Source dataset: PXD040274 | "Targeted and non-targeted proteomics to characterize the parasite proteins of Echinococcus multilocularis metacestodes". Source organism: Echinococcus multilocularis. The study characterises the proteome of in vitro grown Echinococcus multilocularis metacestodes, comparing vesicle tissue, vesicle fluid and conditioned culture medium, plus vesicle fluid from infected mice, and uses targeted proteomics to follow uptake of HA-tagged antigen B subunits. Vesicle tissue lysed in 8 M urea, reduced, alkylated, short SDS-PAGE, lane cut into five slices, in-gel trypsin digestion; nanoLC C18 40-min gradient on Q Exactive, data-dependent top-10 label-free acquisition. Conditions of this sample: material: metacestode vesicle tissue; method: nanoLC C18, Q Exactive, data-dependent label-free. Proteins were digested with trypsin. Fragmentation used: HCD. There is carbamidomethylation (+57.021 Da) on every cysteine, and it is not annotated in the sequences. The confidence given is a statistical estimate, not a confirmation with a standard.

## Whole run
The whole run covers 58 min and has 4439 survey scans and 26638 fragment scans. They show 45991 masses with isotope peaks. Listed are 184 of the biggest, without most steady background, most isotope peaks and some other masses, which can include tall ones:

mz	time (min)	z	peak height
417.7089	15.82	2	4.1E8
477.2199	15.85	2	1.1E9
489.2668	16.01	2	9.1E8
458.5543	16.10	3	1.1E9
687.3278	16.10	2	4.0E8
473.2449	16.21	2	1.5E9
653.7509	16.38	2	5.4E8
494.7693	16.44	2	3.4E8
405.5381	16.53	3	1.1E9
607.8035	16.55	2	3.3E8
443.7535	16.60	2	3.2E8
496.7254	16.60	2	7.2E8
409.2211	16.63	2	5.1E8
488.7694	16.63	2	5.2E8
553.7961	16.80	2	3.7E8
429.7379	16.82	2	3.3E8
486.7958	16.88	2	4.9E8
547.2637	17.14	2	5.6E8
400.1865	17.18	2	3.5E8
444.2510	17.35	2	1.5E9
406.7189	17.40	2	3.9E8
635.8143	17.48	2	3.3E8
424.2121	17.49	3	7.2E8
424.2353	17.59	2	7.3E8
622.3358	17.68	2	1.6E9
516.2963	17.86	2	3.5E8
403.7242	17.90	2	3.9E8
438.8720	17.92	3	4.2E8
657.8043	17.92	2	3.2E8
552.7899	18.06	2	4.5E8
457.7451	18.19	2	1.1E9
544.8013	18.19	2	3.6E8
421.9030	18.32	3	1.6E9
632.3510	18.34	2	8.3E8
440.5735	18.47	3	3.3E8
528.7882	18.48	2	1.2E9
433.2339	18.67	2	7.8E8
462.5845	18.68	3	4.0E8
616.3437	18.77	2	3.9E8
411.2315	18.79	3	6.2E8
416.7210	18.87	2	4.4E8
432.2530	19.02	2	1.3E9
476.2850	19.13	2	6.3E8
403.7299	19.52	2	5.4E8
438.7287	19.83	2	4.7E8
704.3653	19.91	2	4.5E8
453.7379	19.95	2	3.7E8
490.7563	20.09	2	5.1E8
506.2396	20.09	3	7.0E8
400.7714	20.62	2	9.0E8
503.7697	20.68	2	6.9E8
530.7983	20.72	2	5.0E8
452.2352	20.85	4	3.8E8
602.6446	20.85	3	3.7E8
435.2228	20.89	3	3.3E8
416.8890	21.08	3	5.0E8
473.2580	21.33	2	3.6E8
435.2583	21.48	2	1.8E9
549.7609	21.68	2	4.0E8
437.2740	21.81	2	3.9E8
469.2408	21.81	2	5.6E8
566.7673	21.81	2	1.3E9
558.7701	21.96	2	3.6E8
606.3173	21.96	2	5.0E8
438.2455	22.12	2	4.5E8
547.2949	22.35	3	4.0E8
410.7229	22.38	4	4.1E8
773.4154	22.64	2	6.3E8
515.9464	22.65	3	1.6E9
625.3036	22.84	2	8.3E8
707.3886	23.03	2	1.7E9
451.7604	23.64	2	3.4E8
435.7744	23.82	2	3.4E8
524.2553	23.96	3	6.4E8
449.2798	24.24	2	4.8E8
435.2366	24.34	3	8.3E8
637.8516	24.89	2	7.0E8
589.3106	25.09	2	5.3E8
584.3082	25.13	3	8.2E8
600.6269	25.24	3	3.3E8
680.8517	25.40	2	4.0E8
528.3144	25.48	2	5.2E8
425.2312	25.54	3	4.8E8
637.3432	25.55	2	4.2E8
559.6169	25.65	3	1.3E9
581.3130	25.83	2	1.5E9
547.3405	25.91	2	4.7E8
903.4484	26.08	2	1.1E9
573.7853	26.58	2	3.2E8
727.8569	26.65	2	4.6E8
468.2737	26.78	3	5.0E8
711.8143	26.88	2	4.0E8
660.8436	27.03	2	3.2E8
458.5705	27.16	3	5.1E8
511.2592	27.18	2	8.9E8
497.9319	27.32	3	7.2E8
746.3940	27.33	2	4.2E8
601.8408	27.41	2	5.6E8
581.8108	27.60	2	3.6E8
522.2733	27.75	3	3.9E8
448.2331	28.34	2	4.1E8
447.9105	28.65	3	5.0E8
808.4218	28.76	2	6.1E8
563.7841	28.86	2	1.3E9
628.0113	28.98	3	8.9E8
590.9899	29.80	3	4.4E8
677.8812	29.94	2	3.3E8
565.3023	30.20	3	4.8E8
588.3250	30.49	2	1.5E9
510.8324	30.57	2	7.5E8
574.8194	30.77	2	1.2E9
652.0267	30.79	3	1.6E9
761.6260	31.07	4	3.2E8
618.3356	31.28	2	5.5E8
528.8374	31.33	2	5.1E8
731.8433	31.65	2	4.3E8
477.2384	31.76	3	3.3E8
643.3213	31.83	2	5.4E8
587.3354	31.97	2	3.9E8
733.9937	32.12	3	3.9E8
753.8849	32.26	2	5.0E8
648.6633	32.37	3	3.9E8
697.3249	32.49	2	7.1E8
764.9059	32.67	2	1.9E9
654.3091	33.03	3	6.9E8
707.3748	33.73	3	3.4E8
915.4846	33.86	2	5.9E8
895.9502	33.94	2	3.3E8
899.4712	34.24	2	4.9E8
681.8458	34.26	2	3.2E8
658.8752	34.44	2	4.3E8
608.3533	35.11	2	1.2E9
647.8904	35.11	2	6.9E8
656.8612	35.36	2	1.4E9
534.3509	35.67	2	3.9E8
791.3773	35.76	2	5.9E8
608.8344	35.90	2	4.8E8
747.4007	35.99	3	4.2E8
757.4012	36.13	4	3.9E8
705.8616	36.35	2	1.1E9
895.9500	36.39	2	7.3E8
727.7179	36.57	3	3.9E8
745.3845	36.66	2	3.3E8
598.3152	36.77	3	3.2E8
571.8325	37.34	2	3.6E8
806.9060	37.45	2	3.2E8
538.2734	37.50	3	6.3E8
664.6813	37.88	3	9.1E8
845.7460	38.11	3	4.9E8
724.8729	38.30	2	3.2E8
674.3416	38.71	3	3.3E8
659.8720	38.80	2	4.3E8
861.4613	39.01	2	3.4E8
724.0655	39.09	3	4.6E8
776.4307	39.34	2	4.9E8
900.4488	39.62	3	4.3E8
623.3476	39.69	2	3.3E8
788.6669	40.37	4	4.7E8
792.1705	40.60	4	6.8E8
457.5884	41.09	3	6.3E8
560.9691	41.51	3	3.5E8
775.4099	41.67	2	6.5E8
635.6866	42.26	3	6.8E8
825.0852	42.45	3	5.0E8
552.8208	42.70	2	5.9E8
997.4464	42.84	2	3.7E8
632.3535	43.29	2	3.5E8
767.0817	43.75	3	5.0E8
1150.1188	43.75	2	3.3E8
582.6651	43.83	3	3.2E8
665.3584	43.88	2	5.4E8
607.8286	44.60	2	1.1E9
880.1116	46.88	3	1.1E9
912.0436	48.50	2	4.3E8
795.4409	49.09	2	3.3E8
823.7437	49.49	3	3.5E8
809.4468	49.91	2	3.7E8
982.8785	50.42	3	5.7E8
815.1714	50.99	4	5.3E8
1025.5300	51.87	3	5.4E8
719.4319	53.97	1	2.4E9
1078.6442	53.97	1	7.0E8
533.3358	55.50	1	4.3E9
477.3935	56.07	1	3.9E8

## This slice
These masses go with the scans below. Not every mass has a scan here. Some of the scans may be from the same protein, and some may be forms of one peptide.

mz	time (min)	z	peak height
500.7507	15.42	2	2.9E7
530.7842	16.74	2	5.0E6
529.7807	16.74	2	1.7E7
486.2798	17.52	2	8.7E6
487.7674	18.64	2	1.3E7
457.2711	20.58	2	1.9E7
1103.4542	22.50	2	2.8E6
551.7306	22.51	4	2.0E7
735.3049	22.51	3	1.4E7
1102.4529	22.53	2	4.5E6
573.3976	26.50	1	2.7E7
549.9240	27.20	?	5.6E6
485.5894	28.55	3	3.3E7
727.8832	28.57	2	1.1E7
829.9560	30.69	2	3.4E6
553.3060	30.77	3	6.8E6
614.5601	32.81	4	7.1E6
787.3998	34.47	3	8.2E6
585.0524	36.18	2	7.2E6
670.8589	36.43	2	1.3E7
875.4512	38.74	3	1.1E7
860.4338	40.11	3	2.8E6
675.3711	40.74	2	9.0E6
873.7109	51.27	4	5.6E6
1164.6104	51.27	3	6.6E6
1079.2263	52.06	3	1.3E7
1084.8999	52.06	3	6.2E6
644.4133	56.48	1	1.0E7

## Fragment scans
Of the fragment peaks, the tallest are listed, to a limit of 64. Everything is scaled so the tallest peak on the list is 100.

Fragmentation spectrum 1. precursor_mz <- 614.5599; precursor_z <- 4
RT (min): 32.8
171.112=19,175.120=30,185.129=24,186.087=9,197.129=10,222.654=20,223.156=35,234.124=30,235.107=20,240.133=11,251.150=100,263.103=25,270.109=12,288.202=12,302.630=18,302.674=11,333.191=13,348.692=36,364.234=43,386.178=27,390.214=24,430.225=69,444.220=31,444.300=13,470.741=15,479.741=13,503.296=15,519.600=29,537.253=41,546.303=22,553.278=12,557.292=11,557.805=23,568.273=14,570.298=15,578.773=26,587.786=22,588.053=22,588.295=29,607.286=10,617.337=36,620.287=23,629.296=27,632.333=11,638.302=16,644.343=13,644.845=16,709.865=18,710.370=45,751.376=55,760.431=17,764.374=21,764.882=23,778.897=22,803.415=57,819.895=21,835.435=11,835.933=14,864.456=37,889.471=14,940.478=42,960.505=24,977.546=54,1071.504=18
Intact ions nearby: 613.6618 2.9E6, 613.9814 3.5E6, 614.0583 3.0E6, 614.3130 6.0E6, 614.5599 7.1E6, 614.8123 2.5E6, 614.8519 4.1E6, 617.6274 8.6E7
Suggested sequence: unidentified

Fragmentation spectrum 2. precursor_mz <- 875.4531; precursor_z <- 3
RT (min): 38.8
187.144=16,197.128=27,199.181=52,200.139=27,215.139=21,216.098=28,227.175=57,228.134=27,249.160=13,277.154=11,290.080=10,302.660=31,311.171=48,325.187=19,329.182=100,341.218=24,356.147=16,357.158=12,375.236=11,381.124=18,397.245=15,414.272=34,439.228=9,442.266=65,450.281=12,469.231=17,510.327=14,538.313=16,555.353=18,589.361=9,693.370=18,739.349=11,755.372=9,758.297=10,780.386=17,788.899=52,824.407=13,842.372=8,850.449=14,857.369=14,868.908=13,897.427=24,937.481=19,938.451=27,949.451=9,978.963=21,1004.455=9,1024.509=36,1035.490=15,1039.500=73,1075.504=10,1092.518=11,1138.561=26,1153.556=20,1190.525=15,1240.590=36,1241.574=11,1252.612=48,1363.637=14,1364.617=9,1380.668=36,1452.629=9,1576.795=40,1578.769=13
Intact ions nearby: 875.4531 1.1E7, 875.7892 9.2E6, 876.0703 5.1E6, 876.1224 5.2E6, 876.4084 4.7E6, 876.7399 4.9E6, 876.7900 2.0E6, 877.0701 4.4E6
Suggested sequence: ITNLILYGCPVQNVTNMNEFKR
Assignment confidence: firm, 99%
Source protein: Thioredoxin protein 1 (EmuJ_000317800, A0A068XUY7)
Peaks accounted for: 329.182: b3, 1039.500: y8, 442.266: b4, 227.175: int(LI), 788.899: y13(2+), 199.181: int(LI-28), 1252.612: y10, 311.171: b3-18, 1576.795: y13, 1380.668: y11, 414.272: a4, 216.098: int(TN), 197.128: b2-18, 938.451: y7, 200.139: int(NL-28), 228.134: int(NL), 1138.561: y9, 341.218: int(NLI), 897.427: y15(2+), 215.139: b2, 978.963: y16(2+), 325.187: int(PVQ), 693.370: y5, 555.353: b5, 381.124: int(YGC), 780.386: y13-17(2+), 187.144: a2, 1035.490: y17(2+), 1363.637: y11-17, 824.407: y6, 868.908: y14(2+), 249.160: int(LY-28), 450.281: y3, 357.158: int(CPV), 277.154: int(LY), 439.228: int(PVQN)

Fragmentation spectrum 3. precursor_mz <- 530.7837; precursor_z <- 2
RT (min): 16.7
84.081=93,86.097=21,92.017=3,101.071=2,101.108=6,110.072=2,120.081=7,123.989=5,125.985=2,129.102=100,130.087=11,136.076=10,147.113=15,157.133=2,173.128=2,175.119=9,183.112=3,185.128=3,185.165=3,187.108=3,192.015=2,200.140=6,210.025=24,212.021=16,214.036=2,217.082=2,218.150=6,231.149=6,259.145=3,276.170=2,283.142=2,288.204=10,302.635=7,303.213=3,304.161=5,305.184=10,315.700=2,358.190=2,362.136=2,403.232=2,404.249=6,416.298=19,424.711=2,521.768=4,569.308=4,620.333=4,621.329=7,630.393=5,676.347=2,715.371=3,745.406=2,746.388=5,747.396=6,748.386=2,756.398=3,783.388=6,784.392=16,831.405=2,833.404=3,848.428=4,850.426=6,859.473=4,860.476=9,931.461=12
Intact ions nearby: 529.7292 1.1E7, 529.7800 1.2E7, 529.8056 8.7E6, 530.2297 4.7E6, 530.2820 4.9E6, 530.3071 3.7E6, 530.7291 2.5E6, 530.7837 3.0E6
Suggested sequence: KFYSEVSAK via the M+2 peak
Assignment confidence: good, 95%
Source protein: Proliferation associated protein 2G4 (EmuJ_000781200, A0A068YAE1)
Peaks accounted for: 129.102: y1-18, 84.081: imm. K-17, 784.392: y7+i, 147.113: y1, 130.087: y1-17, 136.076: imm. Y, 305.184: y3, 120.081: imm. F, 404.249: y4, 783.388: y7, 218.150: y2, 200.140: y2-18, 101.108: a1, 259.145: b2-17, 276.170: b2

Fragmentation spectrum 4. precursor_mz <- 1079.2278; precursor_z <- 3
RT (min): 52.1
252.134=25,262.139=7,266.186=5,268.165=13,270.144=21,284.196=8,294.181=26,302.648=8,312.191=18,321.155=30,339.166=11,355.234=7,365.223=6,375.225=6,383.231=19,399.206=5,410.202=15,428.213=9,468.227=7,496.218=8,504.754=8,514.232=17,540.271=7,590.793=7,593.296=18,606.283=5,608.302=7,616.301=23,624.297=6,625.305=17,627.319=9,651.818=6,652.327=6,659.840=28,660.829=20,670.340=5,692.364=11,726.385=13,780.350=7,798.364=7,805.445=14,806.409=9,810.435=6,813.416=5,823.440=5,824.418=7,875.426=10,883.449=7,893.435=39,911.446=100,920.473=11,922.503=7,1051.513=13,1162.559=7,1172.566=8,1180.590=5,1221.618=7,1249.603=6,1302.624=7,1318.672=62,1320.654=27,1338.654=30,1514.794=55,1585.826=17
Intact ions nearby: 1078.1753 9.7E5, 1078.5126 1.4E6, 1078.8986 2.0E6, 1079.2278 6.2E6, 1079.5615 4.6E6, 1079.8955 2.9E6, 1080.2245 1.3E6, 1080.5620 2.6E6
Suggested sequence: SPGPPSTSSIPATSAPTIAPVPGLMDLVSMLDK via the M+1 peak
Assignment confidence: firm, 99%
Source protein: Thioredoxin protein 1 (EmuJ_000317800, A0A068XUY7)
Peaks accounted for: 911.446: b10, 1318.672: y12, 1514.794: y14, 893.435: b10-18, 1338.654: b15, 321.155: b4-18, 659.840: y12(2+), 294.181: int(PVP), 252.134: int(PGP), 270.144: int(PAT), 383.231: int(IPAT), 312.191: int(PTI), 593.296: y5, 625.305: b7+i, 1585.826: y15, 514.232: int(PGLMD), 805.445: y7, 1051.513: y9, 268.165: int(APV), 920.473: y8, 339.166: b4, 692.364: y6, 627.319: int(PGLMDL), 428.213: int(PATSA), 262.139: y2, 883.449: a10, 798.364: b9, 780.350: b9-18, 1221.618: y11, 624.297: b7, 375.225: y3, 1249.603: b14-18, 399.206: int(PGLM), 606.283: b7-18, 1180.590: b13

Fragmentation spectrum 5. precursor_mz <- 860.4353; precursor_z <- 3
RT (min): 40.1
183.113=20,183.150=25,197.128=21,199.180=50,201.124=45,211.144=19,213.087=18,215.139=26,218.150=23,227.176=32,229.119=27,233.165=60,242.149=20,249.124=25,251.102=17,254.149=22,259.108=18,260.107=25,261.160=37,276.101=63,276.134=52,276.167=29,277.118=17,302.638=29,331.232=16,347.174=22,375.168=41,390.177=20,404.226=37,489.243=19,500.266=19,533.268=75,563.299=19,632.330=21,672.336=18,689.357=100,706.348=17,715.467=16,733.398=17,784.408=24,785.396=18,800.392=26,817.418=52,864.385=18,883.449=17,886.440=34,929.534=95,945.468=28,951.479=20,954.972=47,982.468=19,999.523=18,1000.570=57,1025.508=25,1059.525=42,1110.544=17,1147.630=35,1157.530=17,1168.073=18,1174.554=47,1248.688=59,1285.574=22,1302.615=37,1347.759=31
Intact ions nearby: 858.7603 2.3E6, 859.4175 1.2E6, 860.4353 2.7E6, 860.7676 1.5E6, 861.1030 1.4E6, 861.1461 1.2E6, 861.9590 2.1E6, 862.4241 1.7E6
Suggested sequence: FQNVNSITIFIQDNQQGVEQTR
Assignment confidence: firm, 99%
Source protein: Thioredoxin protein 1 (EmuJ_000317800, A0A068XUY7)
Peaks accounted for: 689.357: y6, 533.268: y4, 276.134: b2, 817.418: y7, 1174.554: y10, 1059.525: y9, 404.226: y3, 1302.615: y11, 886.440: b8-18, 276.167: y2, 945.468: y8, 800.392: y7-17, 1285.574: y11-17, 632.330: y5, 390.177: b3, 489.243: b4, 785.396: b7-18, 672.336: y6-17, 259.108: b2-17, 999.523: b9-18, 1157.530: y10-17

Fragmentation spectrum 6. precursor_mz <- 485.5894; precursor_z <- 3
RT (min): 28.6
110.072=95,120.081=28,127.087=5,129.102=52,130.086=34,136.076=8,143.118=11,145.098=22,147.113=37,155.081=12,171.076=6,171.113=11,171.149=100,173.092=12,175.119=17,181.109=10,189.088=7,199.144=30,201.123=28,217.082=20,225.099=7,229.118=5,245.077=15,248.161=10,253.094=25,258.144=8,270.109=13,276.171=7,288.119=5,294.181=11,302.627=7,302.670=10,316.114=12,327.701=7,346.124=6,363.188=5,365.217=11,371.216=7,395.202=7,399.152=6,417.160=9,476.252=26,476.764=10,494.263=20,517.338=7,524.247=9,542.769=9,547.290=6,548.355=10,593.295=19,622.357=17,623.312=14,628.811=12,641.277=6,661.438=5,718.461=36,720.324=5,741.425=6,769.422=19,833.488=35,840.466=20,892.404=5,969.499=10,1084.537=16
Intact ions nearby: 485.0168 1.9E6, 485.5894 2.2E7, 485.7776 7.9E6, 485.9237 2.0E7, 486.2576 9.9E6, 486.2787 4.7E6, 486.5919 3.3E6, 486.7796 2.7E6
Suggested sequence: VVATDEAFKEAFK
Assignment confidence: firm, 99%
Source protein: Thioredoxin protein 1 (EmuJ_000317800, A0A068XUY7)
Peaks accounted for: 171.149: a2, 129.102: y1-18, 147.113: y1, 130.086: y1-17, 199.144: b2, 120.081: imm. F, 476.252: y4-18, 840.466: y7, 494.263: y4, 769.422: y6, 593.295: y10(2+), 622.357: y5, 1084.537: y9, 270.109: int(ATD-18), 628.811: y11(2+), 316.114: int(DEA), 365.217: y3, 294.181: y2, 969.499: y8, 542.769: y9(2+), 417.160: int(ATDE), 276.171: y2-18, 346.124: int(TDE), 288.119: int(ATD)
Likely also present: HDGIFLLR/2 at m/z 485.78, with 175.119: y1, 253.094: b2, 548.355: y4, 661.438: y5, 718.461: y6, 833.488: y7

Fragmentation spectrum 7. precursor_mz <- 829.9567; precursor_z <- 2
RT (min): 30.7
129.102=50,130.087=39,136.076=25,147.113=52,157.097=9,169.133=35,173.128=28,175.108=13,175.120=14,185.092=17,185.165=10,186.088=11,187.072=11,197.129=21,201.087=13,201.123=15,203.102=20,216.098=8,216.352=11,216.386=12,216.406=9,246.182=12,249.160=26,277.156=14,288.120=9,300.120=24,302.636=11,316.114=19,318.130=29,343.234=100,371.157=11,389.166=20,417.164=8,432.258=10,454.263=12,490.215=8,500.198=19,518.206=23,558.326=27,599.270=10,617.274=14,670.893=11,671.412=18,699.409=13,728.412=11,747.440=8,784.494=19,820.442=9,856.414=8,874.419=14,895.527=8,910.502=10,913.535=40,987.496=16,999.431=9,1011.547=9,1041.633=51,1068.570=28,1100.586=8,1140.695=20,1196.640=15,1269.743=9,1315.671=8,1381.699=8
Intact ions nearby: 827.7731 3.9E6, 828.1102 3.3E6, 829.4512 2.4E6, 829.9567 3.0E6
Suggested sequence: TTDAEVKELLSQPVK via the M+1 peak
Assignment confidence: firm, 99%
Source protein: Proliferation associated protein 2G4 (EmuJ_000781200, A0A068YAE1)
Peaks accounted for: 343.234: y3, 147.113: y1, 1041.633: y9, 129.102: y1-18, 913.535: y8, 130.087: y1-17, 169.133: int(PV-28), 318.130: b3, 173.128: int(LS-28), 558.326: y5, 300.120: b3-18, 518.206: b5, 197.129: int(PV), 389.166: b4, 203.102: b2, 1140.695: y10, 500.198: b5-18, 316.114: int(DAE), 784.494: y7, 671.412: y6, 185.092: b2-18, 987.496: b9, 201.123: int(LS), 874.419: b8, 617.274: b6, 201.087: int(AE), 175.108: a2, 454.263: y4-17, 246.182: y2, 728.412: y13(2+), 670.893: y12(2+), 187.072: int(DA), 371.157: b4-18, 599.270: b6-18, 1269.743: y11, 288.120: int(TDA), 820.442: precursor-18(2+), 856.414: b8-18, 895.527: y8-18, 216.098: int(SQ), 1100.586: b10, 417.164: int(TDAE), 490.215: a5, 1315.671: b12

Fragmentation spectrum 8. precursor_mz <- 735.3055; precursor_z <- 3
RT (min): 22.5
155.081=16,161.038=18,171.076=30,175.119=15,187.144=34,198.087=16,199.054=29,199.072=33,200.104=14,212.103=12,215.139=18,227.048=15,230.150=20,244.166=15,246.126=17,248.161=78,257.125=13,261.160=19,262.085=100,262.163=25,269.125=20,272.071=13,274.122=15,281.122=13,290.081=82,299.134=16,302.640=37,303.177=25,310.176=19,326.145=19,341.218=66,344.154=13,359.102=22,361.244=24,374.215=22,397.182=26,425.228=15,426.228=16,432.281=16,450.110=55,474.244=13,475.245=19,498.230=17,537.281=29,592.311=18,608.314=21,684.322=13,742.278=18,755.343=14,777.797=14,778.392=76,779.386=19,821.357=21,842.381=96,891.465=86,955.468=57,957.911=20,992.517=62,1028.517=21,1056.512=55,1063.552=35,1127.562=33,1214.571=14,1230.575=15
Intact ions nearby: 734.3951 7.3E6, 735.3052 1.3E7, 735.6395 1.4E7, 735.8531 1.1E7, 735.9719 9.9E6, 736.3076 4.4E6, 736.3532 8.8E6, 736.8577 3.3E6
Suggested sequence: CECLNCHSDHGLECALTK
Assignment confidence: firm, 99%
Source protein: Thioredoxin protein 1 (EmuJ_000317800, A0A068XUY7)
Peaks accounted for: 262.085: a2, 891.465: y8, 290.081: b2, 248.161: y2, 450.110: b3, 361.244: y3, 821.357: y14(2+), 1028.517: y9, 230.150: y2-18, 957.911: y16(2+), 592.311: y5, 742.278: b12(2+), 432.281: y4, 1230.575: y11, 272.071: b2-18, 684.322: y12(2+)
Likely also present: AGAGSATLSM[Oxidation]AYAGAR/2 at m/z 735.85, with 175.119: y1, 200.104: b3, 257.125: b4, 303.177: y3, 344.154: b5, 374.215: y4, 608.314: y6, 842.381: y8, 955.468: y9, 1056.512: y10

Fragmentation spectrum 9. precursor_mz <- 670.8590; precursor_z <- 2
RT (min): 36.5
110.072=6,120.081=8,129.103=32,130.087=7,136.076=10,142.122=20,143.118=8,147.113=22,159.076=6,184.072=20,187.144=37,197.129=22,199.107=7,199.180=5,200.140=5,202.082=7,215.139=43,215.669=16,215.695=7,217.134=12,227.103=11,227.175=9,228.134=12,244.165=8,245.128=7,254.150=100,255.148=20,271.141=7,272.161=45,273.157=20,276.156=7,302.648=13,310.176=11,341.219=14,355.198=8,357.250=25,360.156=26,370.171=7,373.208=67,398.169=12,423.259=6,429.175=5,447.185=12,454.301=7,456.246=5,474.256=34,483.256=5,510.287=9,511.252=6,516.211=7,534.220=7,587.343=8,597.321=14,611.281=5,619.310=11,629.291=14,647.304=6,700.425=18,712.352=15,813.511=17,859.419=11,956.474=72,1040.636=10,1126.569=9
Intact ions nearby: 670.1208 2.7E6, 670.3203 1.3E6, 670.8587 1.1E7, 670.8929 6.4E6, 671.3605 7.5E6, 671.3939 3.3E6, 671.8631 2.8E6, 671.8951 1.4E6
Suggested sequence: ITGLPFDSSLYK
Assignment confidence: firm, 99%
Source protein: Proliferation associated protein 2G4 (EmuJ_000781200, A0A068YAE1)
Peaks accounted for: 254.150: b3-18, 956.474: y8, 272.161: b3, 215.139: b2, 187.144: a2, 129.103: y1-18, 360.156: int(PFD), 197.129: b2-18, 147.113: y1, 712.352: y6, 597.321: y5, 217.134: int(PF-28), 447.185: int(PFDS), 310.176: y2, 859.419: y7, 136.076: imm. Y, 510.287: y4, 1126.569: y10, 120.081: imm. F, 244.165: a3, 534.220: int(PFDSS), 130.087: y1-17, 245.128: int(PF), 647.304: int(PFDSSL), 423.259: y3, 159.076: int(TG)
Likely also present: GSGVNLLLITPEK/2 at m/z 670.89, with 202.082: b3, 276.156: y2, 373.208: y3, 474.256: y4, 587.343: y5, 700.425: y6, 813.511: y7, 1040.636: y9

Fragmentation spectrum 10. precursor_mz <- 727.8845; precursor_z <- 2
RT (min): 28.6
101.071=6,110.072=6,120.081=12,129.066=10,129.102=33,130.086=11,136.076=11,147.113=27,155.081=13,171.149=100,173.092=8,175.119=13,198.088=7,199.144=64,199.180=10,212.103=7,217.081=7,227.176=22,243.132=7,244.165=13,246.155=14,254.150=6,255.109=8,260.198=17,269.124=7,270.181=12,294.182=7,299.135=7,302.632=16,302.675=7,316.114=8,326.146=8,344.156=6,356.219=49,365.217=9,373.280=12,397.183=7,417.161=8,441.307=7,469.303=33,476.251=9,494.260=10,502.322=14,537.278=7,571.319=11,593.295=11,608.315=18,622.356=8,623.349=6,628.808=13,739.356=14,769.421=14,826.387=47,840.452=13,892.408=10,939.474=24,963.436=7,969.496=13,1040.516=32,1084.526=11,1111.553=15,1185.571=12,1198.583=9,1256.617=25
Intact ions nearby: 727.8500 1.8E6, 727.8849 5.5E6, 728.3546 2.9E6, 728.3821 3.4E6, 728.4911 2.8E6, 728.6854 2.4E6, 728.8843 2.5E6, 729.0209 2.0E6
Same neutral mass as scan 6, at another charge and at about the same time. The peaks in common include that scan's y4, y5, y6, y7, y8, y9, y10(2+) and y11(2+).
Suggested sequence: VVATDEAFKEAFK
Assignment confidence: good, 90%
Source protein: Thioredoxin protein 1 (EmuJ_000317800, A0A068XUY7)
Peaks accounted for: 171.149: a2, 199.144: b2, 129.102: y1-18, 147.113: y1, 1256.617: y11, 769.421: y6, 840.452: y7, 969.496: y8, 628.808: y11(2+), 1185.571: y10, 270.181: b3, 120.081: imm. F, 130.086: y1-17, 593.295: y10(2+), 1084.526: y9, 494.260: y4, 476.251: y4-18, 365.217: y3, 316.114: int(DEA), 622.356: y5, 417.161: int(ATDE), 294.182: y2

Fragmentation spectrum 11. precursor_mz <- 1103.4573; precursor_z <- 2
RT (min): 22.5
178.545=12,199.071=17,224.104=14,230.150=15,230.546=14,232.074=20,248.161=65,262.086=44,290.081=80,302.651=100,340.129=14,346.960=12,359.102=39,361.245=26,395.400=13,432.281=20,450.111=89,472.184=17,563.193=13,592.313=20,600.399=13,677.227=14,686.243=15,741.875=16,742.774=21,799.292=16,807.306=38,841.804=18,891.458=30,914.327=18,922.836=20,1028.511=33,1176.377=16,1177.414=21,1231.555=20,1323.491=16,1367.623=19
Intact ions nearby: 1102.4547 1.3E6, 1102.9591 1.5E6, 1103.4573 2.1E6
Suggested sequence: CECLNCHSDHGLECALTK via the M+2 peak
Assignment confidence: firm, 99%
Source protein: Thioredoxin protein 1 (EmuJ_000317800, A0A068XUY7)
Peaks accounted for: 450.111: b3, 290.081: b2, 248.161: y2, 262.086: a2, 1028.511: y9, 891.458: y8, 361.245: y3, 232.074: int(CA), 592.313: y5, 432.281: y4, 1367.623: y12, 1176.377: b9, 230.150: y2-18, 677.227: b5, 563.193: b4

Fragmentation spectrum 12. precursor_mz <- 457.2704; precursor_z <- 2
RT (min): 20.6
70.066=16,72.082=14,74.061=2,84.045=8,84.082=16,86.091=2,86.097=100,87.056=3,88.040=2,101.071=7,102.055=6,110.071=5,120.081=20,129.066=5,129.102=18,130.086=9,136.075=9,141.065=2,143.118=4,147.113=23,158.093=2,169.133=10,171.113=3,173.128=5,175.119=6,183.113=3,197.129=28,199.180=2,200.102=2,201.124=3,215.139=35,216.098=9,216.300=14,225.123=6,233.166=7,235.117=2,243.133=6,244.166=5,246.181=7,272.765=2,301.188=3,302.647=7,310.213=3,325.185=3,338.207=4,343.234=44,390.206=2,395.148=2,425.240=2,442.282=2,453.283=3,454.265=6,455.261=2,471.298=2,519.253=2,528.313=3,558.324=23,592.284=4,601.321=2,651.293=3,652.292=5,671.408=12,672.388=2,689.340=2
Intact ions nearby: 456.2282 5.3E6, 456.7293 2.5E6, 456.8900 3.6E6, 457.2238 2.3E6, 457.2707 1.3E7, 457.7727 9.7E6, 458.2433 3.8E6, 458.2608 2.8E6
Suggested sequence: ELLSQPVK
Assignment confidence: firm, 99%
Source protein: Proliferation associated protein 2G4 (EmuJ_000781200, A0A068YAE1)
Peaks accounted for: 86.097: imm. L/I, 343.234: y3, 215.139: a2, 197.129: int(PV), 558.324: y5, 147.113: y1, 129.102: y1-18, 70.066: imm. P, 84.082: imm. K-17, 72.082: imm. V, 671.408: y6, 169.133: int(PV-28), 130.086: y1-17, 216.098: int(SQ), 84.045: imm. E-18, 101.071: imm. Q, 246.181: y2, 243.133: b2, 454.265: y4-17, 225.123: b2-18, 102.055: a1, 173.128: int(LS-28), 338.207: b3-18, 201.124: int(LS), 453.283: y4-18, 183.113: int(LS-18), 325.185: int(QPV), 425.240: b4-18

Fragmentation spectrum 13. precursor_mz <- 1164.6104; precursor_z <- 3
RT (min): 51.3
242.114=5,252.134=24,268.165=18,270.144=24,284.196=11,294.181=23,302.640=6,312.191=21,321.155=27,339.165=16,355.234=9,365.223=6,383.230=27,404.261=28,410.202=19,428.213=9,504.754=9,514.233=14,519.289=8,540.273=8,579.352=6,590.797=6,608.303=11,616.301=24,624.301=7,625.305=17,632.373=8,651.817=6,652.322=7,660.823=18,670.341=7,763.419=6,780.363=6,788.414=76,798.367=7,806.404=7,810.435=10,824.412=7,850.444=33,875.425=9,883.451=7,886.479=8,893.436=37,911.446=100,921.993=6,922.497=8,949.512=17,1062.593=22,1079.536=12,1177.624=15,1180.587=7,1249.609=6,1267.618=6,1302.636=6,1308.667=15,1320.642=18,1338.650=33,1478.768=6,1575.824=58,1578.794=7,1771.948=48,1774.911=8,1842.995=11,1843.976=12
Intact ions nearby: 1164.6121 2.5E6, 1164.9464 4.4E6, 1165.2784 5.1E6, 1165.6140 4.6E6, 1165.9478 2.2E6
Suggested sequence: SPGPPSTSSIPATSAPTIAPVPGLMDLVSMLDKTR
Assignment confidence: good, 95%
Source protein: Thioredoxin protein 1 (EmuJ_000317800, A0A068XUY7)
Peaks accounted for: 911.446: b10, 788.414: y14(2+), 1575.824: y14, 1771.948: y16, 893.436: b10-18, 1338.650: b15, 850.444: y7, 404.261: y3, 321.155: b4-18, 383.230: int(IPAT), 270.144: int(PAT), 252.134: int(PGP), 294.181: int(PVP), 1062.593: y9, 312.191: int(PTI), 1320.642: b15-18, 268.165: int(APV), 949.512: y8, 339.165: b4, 1177.624: y10, 1308.667: y11, 514.233: int(PGLMD), 1079.536: b12, 1842.995: y17, 428.213: int(PATSA), 886.479: y16(2+), 922.497: y17(2+)+i, 519.289: y4, 632.373: y5, 624.301: b7, 883.451: a10, 1180.587: b13, 798.367: b9, 1249.609: b14-18, 763.419: y6, 1478.768: y13, 579.352: int(PTIAPV), 921.993: y17(2+), 1267.618: b14, 242.114: b3

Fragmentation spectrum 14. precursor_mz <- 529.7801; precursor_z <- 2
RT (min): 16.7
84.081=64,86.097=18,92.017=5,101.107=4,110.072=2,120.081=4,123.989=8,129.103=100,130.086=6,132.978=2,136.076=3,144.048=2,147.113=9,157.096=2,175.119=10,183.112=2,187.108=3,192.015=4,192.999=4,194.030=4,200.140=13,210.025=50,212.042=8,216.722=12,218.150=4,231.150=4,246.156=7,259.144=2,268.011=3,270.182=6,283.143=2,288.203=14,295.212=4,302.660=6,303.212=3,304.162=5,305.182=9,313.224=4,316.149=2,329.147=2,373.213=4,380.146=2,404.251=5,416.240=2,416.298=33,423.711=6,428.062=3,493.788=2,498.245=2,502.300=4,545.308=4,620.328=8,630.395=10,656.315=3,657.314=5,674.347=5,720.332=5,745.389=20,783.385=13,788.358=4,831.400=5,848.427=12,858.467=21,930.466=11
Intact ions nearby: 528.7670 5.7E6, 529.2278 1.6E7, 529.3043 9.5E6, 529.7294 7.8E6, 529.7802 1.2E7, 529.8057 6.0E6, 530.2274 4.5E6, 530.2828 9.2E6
Suggested sequence: KFYSEVSAK
Assignment confidence: good, 90%
Source protein: Proliferation associated protein 2G4 (EmuJ_000781200, A0A068YAE1)
Peaks accounted for: 129.103: y1-18, 84.081: imm. K-17, 783.385: y7, 930.466: y8, 147.113: y1, 305.182: y3, 620.328: y6, 130.086: y1-17, 404.251: y4, 120.081: imm. F, 101.107: a1, 218.150: y2, 136.076: imm. Y, 259.144: b2-17
Likely also present: AKLAEQIER/2 at m/z 529.30, with 175.119: y1, 200.140: b2, 304.162: y2, 313.224: b3, 545.308: y4, 674.347: y5, 745.389: y6, 858.467: y7

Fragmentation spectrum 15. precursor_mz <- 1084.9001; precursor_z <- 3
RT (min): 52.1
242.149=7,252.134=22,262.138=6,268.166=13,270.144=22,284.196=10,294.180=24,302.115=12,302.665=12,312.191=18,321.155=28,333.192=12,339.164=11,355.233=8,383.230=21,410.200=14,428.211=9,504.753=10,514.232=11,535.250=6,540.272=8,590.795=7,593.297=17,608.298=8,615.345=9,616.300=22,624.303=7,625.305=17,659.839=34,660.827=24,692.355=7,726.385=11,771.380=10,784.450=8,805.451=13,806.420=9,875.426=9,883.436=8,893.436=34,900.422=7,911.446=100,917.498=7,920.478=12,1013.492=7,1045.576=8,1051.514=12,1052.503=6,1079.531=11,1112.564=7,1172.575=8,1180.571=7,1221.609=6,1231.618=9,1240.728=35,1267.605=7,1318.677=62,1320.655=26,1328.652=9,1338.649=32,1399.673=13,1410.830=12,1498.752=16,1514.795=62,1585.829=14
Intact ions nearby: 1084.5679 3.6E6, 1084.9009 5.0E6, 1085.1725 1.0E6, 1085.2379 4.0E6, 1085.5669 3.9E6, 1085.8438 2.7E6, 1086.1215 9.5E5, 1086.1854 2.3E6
Suggested sequence: SPGPPSTSSIPATSAP[Oxidation]TIAPVPGLMDLVSMLDK via the M+2 peak
Assignment confidence: good, 90%
Source protein: Thioredoxin protein 1 (EmuJ_000317800, A0A068XUY7)
Peaks accounted for: 911.446: b10, 1318.677: y12, 1514.795: y14, 893.436: b10-18, 659.839: y12(2+), 1338.649: b15, 321.155: b4-18, 1320.655: b15-18, 294.180: int(PVP), 270.144: int(PAT), 252.134: int(PGP), 383.230: int(IPAT), 593.297: y5, 625.305: b7+i, 1585.829: y15, 268.166: int(APV), 805.451: y7, 1051.514: y9, 920.478: y8, 514.232: int(PGLMD), 339.164: b4, 1079.531: b12, 428.211: int(PATSA), 1180.571: b13, 692.355: y6, 624.303: b7, 1267.605: b14, 1221.609: y11, 262.138: y2

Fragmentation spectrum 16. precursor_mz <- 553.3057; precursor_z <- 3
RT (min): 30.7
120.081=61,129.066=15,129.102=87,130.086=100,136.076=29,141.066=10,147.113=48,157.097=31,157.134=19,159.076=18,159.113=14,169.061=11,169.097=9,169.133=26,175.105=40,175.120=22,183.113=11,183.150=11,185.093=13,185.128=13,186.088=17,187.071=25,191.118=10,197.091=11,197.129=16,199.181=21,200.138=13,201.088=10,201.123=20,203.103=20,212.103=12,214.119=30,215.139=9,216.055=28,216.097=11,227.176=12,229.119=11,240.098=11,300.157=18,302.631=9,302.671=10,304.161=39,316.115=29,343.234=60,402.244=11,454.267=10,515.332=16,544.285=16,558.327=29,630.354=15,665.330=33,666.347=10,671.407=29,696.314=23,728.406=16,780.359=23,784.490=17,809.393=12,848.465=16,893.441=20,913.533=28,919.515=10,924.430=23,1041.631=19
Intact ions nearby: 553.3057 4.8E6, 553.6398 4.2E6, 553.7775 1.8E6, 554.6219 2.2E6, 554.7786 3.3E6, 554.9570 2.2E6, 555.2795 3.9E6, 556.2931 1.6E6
Relative to scan 12, this peptide measures about 744.37 Da heavier. Recurring here: scan 12's y1, y3, y5 and y6.
Suggested sequence: TTDAEVKELLSQPVK
Assignment confidence: firm, 99%
Source protein: Proliferation associated protein 2G4 (EmuJ_000781200, A0A068YAE1)
Peaks accounted for: 130.086: y1-17, 129.102: y1-18, 343.234: y3, 147.113: y1, 671.407: y6, 316.115: int(DAE), 558.327: y5, 913.533: y8, 203.103: b2, 1041.631: y9, 300.157: int(AEV), 784.490: y7, 728.406: y13(2+), 185.093: b2-18, 454.267: y4-17

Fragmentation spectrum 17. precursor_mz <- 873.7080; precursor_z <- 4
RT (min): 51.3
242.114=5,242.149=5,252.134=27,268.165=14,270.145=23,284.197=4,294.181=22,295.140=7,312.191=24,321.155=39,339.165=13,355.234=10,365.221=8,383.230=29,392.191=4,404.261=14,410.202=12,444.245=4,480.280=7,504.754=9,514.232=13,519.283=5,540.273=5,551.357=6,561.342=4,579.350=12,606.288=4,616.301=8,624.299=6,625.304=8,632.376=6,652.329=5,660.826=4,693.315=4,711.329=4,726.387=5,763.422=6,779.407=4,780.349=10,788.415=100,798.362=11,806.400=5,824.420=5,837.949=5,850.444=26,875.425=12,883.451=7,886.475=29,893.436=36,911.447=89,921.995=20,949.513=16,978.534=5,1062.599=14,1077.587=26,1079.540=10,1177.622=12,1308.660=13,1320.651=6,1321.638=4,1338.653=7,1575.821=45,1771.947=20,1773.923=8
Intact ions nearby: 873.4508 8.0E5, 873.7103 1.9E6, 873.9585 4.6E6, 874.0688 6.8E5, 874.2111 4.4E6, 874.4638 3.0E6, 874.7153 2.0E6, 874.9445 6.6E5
Same neutral mass as scan 13, at another charge and at about the same time. The peaks in common include that scan's y9, y10, y11, y14, y14(2+), y16, y16(2+) and y17(2+).
Suggested sequence: SPGPPSTSSIPATSAPTIAPVPGLMDLVSMLDKTR
Assignment confidence: firm, 98%
Source protein: Thioredoxin protein 1 (EmuJ_000317800, A0A068XUY7)
Peaks accounted for: 788.415: y14(2+), 911.447: b10, 1575.821: y14, 321.155: b4-18, 893.436: b10-18, 886.475: y16(2+), 383.230: int(IPAT), 252.134: int(PGP), 1077.587: y20(2+), 850.444: y7, 312.191: int(PTI), 270.145: int(PAT), 294.181: int(PVP), 1771.947: y16, 921.995: y17(2+), 949.513: y8, 404.261: y3, 268.165: int(APV), 1062.599: y9, 514.232: int(PGLMD), 1308.660: y11, 339.165: b4, 579.350: int(PTIAPV), 1177.622: y10, 798.362: b9, 780.349: b9-18, 1079.540: b12, 365.221: int(APVP), 1338.653: b15, 480.280: int(PTIAP), 883.451: a10, 1320.651: b15-18, 632.376: y5, 624.299: b7, 978.534: y18(2+), 519.283: y4, 837.949: y15(2+), 242.114: b3, 779.407: y14-18(2+), 711.329: b8, 606.288: b7-18, 693.315: b8-18

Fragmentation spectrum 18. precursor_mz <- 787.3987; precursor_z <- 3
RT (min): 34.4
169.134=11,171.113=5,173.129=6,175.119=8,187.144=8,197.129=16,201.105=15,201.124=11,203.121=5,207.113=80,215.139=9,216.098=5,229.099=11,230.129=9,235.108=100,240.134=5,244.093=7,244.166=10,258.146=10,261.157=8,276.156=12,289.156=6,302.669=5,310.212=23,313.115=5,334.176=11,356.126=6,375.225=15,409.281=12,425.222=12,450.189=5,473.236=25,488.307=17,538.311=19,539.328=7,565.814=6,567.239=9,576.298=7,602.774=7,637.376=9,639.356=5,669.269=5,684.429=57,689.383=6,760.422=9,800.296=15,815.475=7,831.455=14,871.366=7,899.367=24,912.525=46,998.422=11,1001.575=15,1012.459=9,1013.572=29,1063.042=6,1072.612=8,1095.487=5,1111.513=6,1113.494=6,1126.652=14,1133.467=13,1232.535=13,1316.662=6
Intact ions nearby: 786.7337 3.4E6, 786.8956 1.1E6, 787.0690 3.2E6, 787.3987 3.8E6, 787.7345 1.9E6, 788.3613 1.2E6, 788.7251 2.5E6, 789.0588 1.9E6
Suggested sequence: YAVTECASHNVITPMPVLVEK via the M+2 peak
Assignment confidence: firm, 99%
Source protein: Proliferation associated protein 2G4 (EmuJ_000781200, A0A068YAE1)
Peaks accounted for: 235.108: b2, 207.113: a2, 684.429: y6, 912.525: y8, 1013.572: y9, 310.212: int(PVL), 488.307: y4, 197.129: int(PV), 201.105: int(PM-28), 375.225: y3, 1126.652: y10, 1232.535: b11, 1133.467: b10, 409.281: int(PVLV), 276.156: y2, 425.222: int(PMPV), 169.134: int(PV-28), 334.176: b3, 201.124: int(VT), 229.099: int(PM), 258.146: y2-18, 215.139: int(IT), 637.376: int(PMPVLV), 567.239: b10(2+), 187.144: int(IT-28), 815.475: y7, 173.129: int(VT-28), 171.113: int(AV)

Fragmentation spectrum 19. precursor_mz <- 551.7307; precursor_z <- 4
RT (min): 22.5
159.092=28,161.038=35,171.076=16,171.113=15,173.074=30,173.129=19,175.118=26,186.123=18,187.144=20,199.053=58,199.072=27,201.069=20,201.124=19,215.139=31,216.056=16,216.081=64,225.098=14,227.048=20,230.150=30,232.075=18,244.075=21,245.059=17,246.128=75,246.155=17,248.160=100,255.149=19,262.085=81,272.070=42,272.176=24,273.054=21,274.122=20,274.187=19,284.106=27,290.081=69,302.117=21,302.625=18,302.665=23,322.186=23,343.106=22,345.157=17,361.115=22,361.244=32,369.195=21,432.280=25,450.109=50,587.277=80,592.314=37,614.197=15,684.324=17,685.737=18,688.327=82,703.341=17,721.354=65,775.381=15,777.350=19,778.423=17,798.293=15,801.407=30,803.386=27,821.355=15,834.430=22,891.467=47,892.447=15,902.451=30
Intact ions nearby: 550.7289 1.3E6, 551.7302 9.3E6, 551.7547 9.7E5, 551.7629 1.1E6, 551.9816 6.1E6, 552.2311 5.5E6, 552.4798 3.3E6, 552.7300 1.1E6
Same neutral mass as scan 8, in a different charge state and at about the same time. The peaks in common include that scan's b3, y2, y3, y4, y5, y8, y12(2+) and y14(2+).
Suggested sequence: CECLNCHSDHGLECALTK
Assignment confidence: firm, 99%
Source protein: Thioredoxin protein 1 (EmuJ_000317800, A0A068XUY7)
Peaks accounted for: 248.160: y2, 262.085: a2, 290.081: b2, 721.354: y6, 450.109: b3, 891.467: y8, 272.070: b2-18, 592.314: y5, 361.244: y3, 230.150: y2-18, 432.280: y4, 834.430: y7, 343.106: int(ECA-18), 361.115: int(ECA), 685.737: b11(2+), 345.157: int(CAL), 684.324: y12(2+), 703.341: y6-18, 798.293: b13-17(2+), 821.355: y14(2+)

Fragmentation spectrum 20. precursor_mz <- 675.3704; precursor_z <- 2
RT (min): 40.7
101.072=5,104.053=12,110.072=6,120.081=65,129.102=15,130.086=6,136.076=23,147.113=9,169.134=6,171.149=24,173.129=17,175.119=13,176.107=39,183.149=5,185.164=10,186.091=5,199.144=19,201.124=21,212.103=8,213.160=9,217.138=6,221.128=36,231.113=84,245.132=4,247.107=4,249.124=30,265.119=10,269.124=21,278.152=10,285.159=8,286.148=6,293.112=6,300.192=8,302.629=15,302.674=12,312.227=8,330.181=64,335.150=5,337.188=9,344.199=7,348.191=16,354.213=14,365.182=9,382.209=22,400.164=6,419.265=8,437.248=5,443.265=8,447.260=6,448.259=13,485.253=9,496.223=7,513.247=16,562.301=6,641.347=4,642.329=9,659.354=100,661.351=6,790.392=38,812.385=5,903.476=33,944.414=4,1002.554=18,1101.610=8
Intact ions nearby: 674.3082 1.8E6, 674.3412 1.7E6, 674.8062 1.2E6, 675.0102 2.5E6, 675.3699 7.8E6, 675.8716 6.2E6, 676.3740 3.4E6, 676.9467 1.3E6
Suggested sequence: FTVVLMPNGLMK
Assignment confidence: firm, 99%
Source protein: Proliferation associated protein 2G4 (EmuJ_000781200, A0A068YAE1)
Peaks accounted for: 659.354: y6, 231.113: b2-18, 120.081: imm. F, 330.181: y6(2+), 790.392: y7, 221.128: a2, 903.476: y8, 249.124: b2, 171.149: int(VV-28), 382.209: int(PNGL), 269.124: int(PNG), 201.124: int(TV), 199.144: int(VV), 1002.554: y9, 173.129: int(TV-28), 513.247: int(PNGLM), 348.191: b3, 129.102: y1-18, 448.259: y4, 104.053: imm. M, 185.164: int(VL-28), 278.152: y2, 147.113: y1, 642.329: y6-17, 213.160: int(VL), 443.265: int(VVLM), 1101.610: y10, 212.103: int(PN), 300.192: int(TVV), 419.265: a4, 312.227: int(VVL), 344.199: int(VLM), 562.301: y5, 130.086: y1-17, 400.164: int(MPNG), 447.260: b4, 217.138: int(LM-28), 245.132: int(LM)

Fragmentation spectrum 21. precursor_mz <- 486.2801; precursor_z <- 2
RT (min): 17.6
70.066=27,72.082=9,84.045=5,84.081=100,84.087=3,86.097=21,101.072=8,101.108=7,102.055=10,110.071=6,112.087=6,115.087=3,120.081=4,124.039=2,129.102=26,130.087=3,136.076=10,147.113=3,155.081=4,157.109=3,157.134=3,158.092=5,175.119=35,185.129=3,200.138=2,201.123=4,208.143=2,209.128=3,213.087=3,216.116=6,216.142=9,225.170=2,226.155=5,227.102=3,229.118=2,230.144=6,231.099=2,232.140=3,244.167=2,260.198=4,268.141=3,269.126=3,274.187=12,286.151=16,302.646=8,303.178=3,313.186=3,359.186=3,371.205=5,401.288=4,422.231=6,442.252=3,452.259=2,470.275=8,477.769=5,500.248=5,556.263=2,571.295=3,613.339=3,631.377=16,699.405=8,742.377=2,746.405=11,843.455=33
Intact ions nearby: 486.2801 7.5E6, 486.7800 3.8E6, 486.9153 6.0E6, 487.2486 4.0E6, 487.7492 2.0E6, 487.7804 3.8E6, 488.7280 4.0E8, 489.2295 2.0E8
Suggested sequence: KPDTELLR
Assignment confidence: firm, 99%
Source protein: Thioredoxin protein 1 (EmuJ_000317800, A0A068XUY7)
Peaks accounted for: 84.081: imm. K-17, 175.119: y1, 843.455: y7, 70.066: imm. P, 86.097: imm. L/I, 631.377: y5, 746.405: y6, 102.055: imm. E, 101.108: a1, 422.231: y7(2+), 112.087: imm. R-17, 84.045: imm. E-18, 477.769: precursor-17(2+), 226.155: b2, 158.092: y1-17, 401.288: y3, 209.128: b2-17, 313.186: a3, 157.109: y1-18, 208.143: b2-18, 556.263: int(PDTEL)

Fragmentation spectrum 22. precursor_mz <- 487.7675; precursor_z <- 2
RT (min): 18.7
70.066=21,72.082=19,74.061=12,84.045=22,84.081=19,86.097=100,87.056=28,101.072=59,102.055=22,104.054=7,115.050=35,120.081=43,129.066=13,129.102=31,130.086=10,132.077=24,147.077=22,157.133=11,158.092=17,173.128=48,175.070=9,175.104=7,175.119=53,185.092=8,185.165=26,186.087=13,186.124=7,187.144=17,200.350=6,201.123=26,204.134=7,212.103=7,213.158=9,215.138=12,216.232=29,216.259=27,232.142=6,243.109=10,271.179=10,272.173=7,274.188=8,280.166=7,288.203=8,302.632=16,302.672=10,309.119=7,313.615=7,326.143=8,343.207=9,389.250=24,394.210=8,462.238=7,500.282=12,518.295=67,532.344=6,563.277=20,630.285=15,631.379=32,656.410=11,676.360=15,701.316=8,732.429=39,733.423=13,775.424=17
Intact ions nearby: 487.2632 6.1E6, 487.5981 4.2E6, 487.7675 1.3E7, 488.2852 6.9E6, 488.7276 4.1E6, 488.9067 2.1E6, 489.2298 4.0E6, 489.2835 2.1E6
Suggested sequence: GGQTIETIR
Assignment confidence: firm, 99%
Source protein: Thioredoxin protein 1 (EmuJ_000317800, A0A068XUY7)
Peaks accounted for: 86.097: imm. L/I, 518.295: y4, 101.072: imm. Q, 175.119: y1, 732.429: y6, 115.050: b2, 631.379: y5, 87.056: a2, 389.250: y3, 102.055: imm. E, 84.045: imm. E-18, 158.092: y1-17, 500.282: y4-18, 74.061: imm. T, 243.109: b3, 271.179: y2-17, 288.203: y2, 326.143: b4-18

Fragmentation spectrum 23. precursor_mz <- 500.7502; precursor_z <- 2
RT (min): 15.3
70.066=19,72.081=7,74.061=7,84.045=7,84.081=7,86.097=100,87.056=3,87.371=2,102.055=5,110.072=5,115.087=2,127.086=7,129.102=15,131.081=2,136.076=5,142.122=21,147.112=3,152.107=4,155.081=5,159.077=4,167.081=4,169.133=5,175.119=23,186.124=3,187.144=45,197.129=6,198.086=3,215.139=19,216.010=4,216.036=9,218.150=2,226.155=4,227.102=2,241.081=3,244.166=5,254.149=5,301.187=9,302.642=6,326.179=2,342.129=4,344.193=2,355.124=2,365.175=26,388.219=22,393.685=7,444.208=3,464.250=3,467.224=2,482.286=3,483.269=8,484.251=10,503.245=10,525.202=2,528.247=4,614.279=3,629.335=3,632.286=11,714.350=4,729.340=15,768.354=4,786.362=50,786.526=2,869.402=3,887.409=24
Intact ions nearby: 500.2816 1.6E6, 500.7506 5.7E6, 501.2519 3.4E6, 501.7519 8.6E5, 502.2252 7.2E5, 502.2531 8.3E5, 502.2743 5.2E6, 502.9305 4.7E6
Suggested sequence: ITGPEDSGPK
Assignment confidence: firm, 99%
Source protein: Thioredoxin protein 1 (EmuJ_000317800, A0A068XUY7)
Peaks accounted for: 86.097: imm. L/I, 786.362: y8, 187.144: a2, 365.175: y7(2+), 887.409: y9, 388.219: y4, 215.139: b2, 70.066: imm. P, 129.102: y1-18, 729.340: y7, 632.286: y6, 503.245: y5, 301.187: y3, 127.086: int(GP-28), 84.045: imm. E-18, 74.061: imm. T, 393.685: y8(2+), 84.081: imm. K-17, 197.129: b2-18, 102.055: imm. E, 155.081: int(GP), 254.149: b3-18, 244.166: y2, 342.129: int(PED), 226.155: y2-18, 768.354: y8-18, 159.077: int(TG), 444.208: y9(2+), 147.112: y1, 614.279: y6-18, 869.402: y9-18, 227.102: int(PE), 131.081: int(TG-28)

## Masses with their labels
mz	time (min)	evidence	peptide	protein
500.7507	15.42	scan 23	ITGPEDSGPK	Thioredoxin protein 1 (A0A068XUY7)
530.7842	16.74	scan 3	KFYSEVSAK via the M+2 peak	Proliferation associated protein 2G4 (A0A068YAE1)
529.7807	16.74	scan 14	KFYSEVSAK	Proliferation associated protein 2G4 (A0A068YAE1)
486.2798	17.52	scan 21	KPDTELLR	Thioredoxin protein 1 (A0A068XUY7)
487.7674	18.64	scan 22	GGQTIETIR	Thioredoxin protein 1 (A0A068XUY7)
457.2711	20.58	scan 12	ELLSQPVK	Proliferation associated protein 2G4 (A0A068YAE1)
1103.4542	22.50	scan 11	CECLNCHSDHGLECALTK via the M+2 peak	Thioredoxin protein 1 (A0A068XUY7)
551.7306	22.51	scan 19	CECLNCHSDHGLECALTK	Thioredoxin protein 1 (A0A068XUY7)
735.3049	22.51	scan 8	CECLNCHSDHGLECALTK	Thioredoxin protein 1 (A0A068XUY7)
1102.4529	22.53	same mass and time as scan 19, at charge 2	CECLNCHSDHGLECALTK	Thioredoxin protein 1 (A0A068XUY7)
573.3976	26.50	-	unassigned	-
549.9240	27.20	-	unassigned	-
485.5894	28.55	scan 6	VVATDEAFKEAFK	Thioredoxin protein 1 (A0A068XUY7)
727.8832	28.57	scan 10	VVATDEAFKEAFK	Thioredoxin protein 1 (A0A068XUY7)
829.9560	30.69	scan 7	TTDAEVKELLSQPVK via the M+1 peak	Proliferation associated protein 2G4 (A0A068YAE1)
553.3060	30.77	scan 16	TTDAEVKELLSQPVK	Proliferation associated protein 2G4 (A0A068YAE1)
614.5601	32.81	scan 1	unassigned	-
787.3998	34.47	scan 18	YAVTECASHNVITPMPVLVEK via the M+2 peak	Proliferation associated protein 2G4 (A0A068YAE1)
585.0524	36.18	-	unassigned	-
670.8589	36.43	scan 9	ITGLPFDSSLYK	Proliferation associated protein 2G4 (A0A068YAE1)
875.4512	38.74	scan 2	ITNLILYGCPVQNVTNMNEFKR	Thioredoxin protein 1 (A0A068XUY7)
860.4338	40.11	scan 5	FQNVNSITIFIQDNQQGVEQTR	Thioredoxin protein 1 (A0A068XUY7)
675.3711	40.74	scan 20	FTVVLMPNGLMK	Proliferation associated protein 2G4 (A0A068YAE1)
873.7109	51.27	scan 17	SPGPPSTSSIPATSAPTIAPVPGLMDLVSMLDKTR	Thioredoxin protein 1 (A0A068XUY7)
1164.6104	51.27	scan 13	SPGPPSTSSIPATSAPTIAPVPGLMDLVSMLDKTR	Thioredoxin protein 1 (A0A068XUY7)
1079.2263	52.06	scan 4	SPGPPSTSSIPATSAPTIAPVPGLMDLVSMLDK via the M+1 peak	Thioredoxin protein 1 (A0A068XUY7)
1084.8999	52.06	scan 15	SPGPPSTSSIPATSAP[Oxidation]TIAPVPGLMDLVSMLDK via the M+2 peak	Thioredoxin protein 1 (A0A068XUY7)
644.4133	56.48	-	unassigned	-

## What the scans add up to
- Scans 2, 4, 5, 6, 8, 10, 11, 13, 15, 17, 19, 21, 22 and 23: 9 peptides of Thioredoxin protein 1 (EmuJ_000317800, A0A068XUY7). These scans cover residues 5-17, 86-102, 111-163, 193-202 and 248-291 of its 301 residues.
- Scans 3, 7, 9, 12, 14, 16, 18 and 20: 6 peptides of Proliferation associated protein 2G4 (EmuJ_000781200, A0A068YAE1). These scans cover residues 265-273, 292-312, 322-345 and 350-364 of its 388 residues.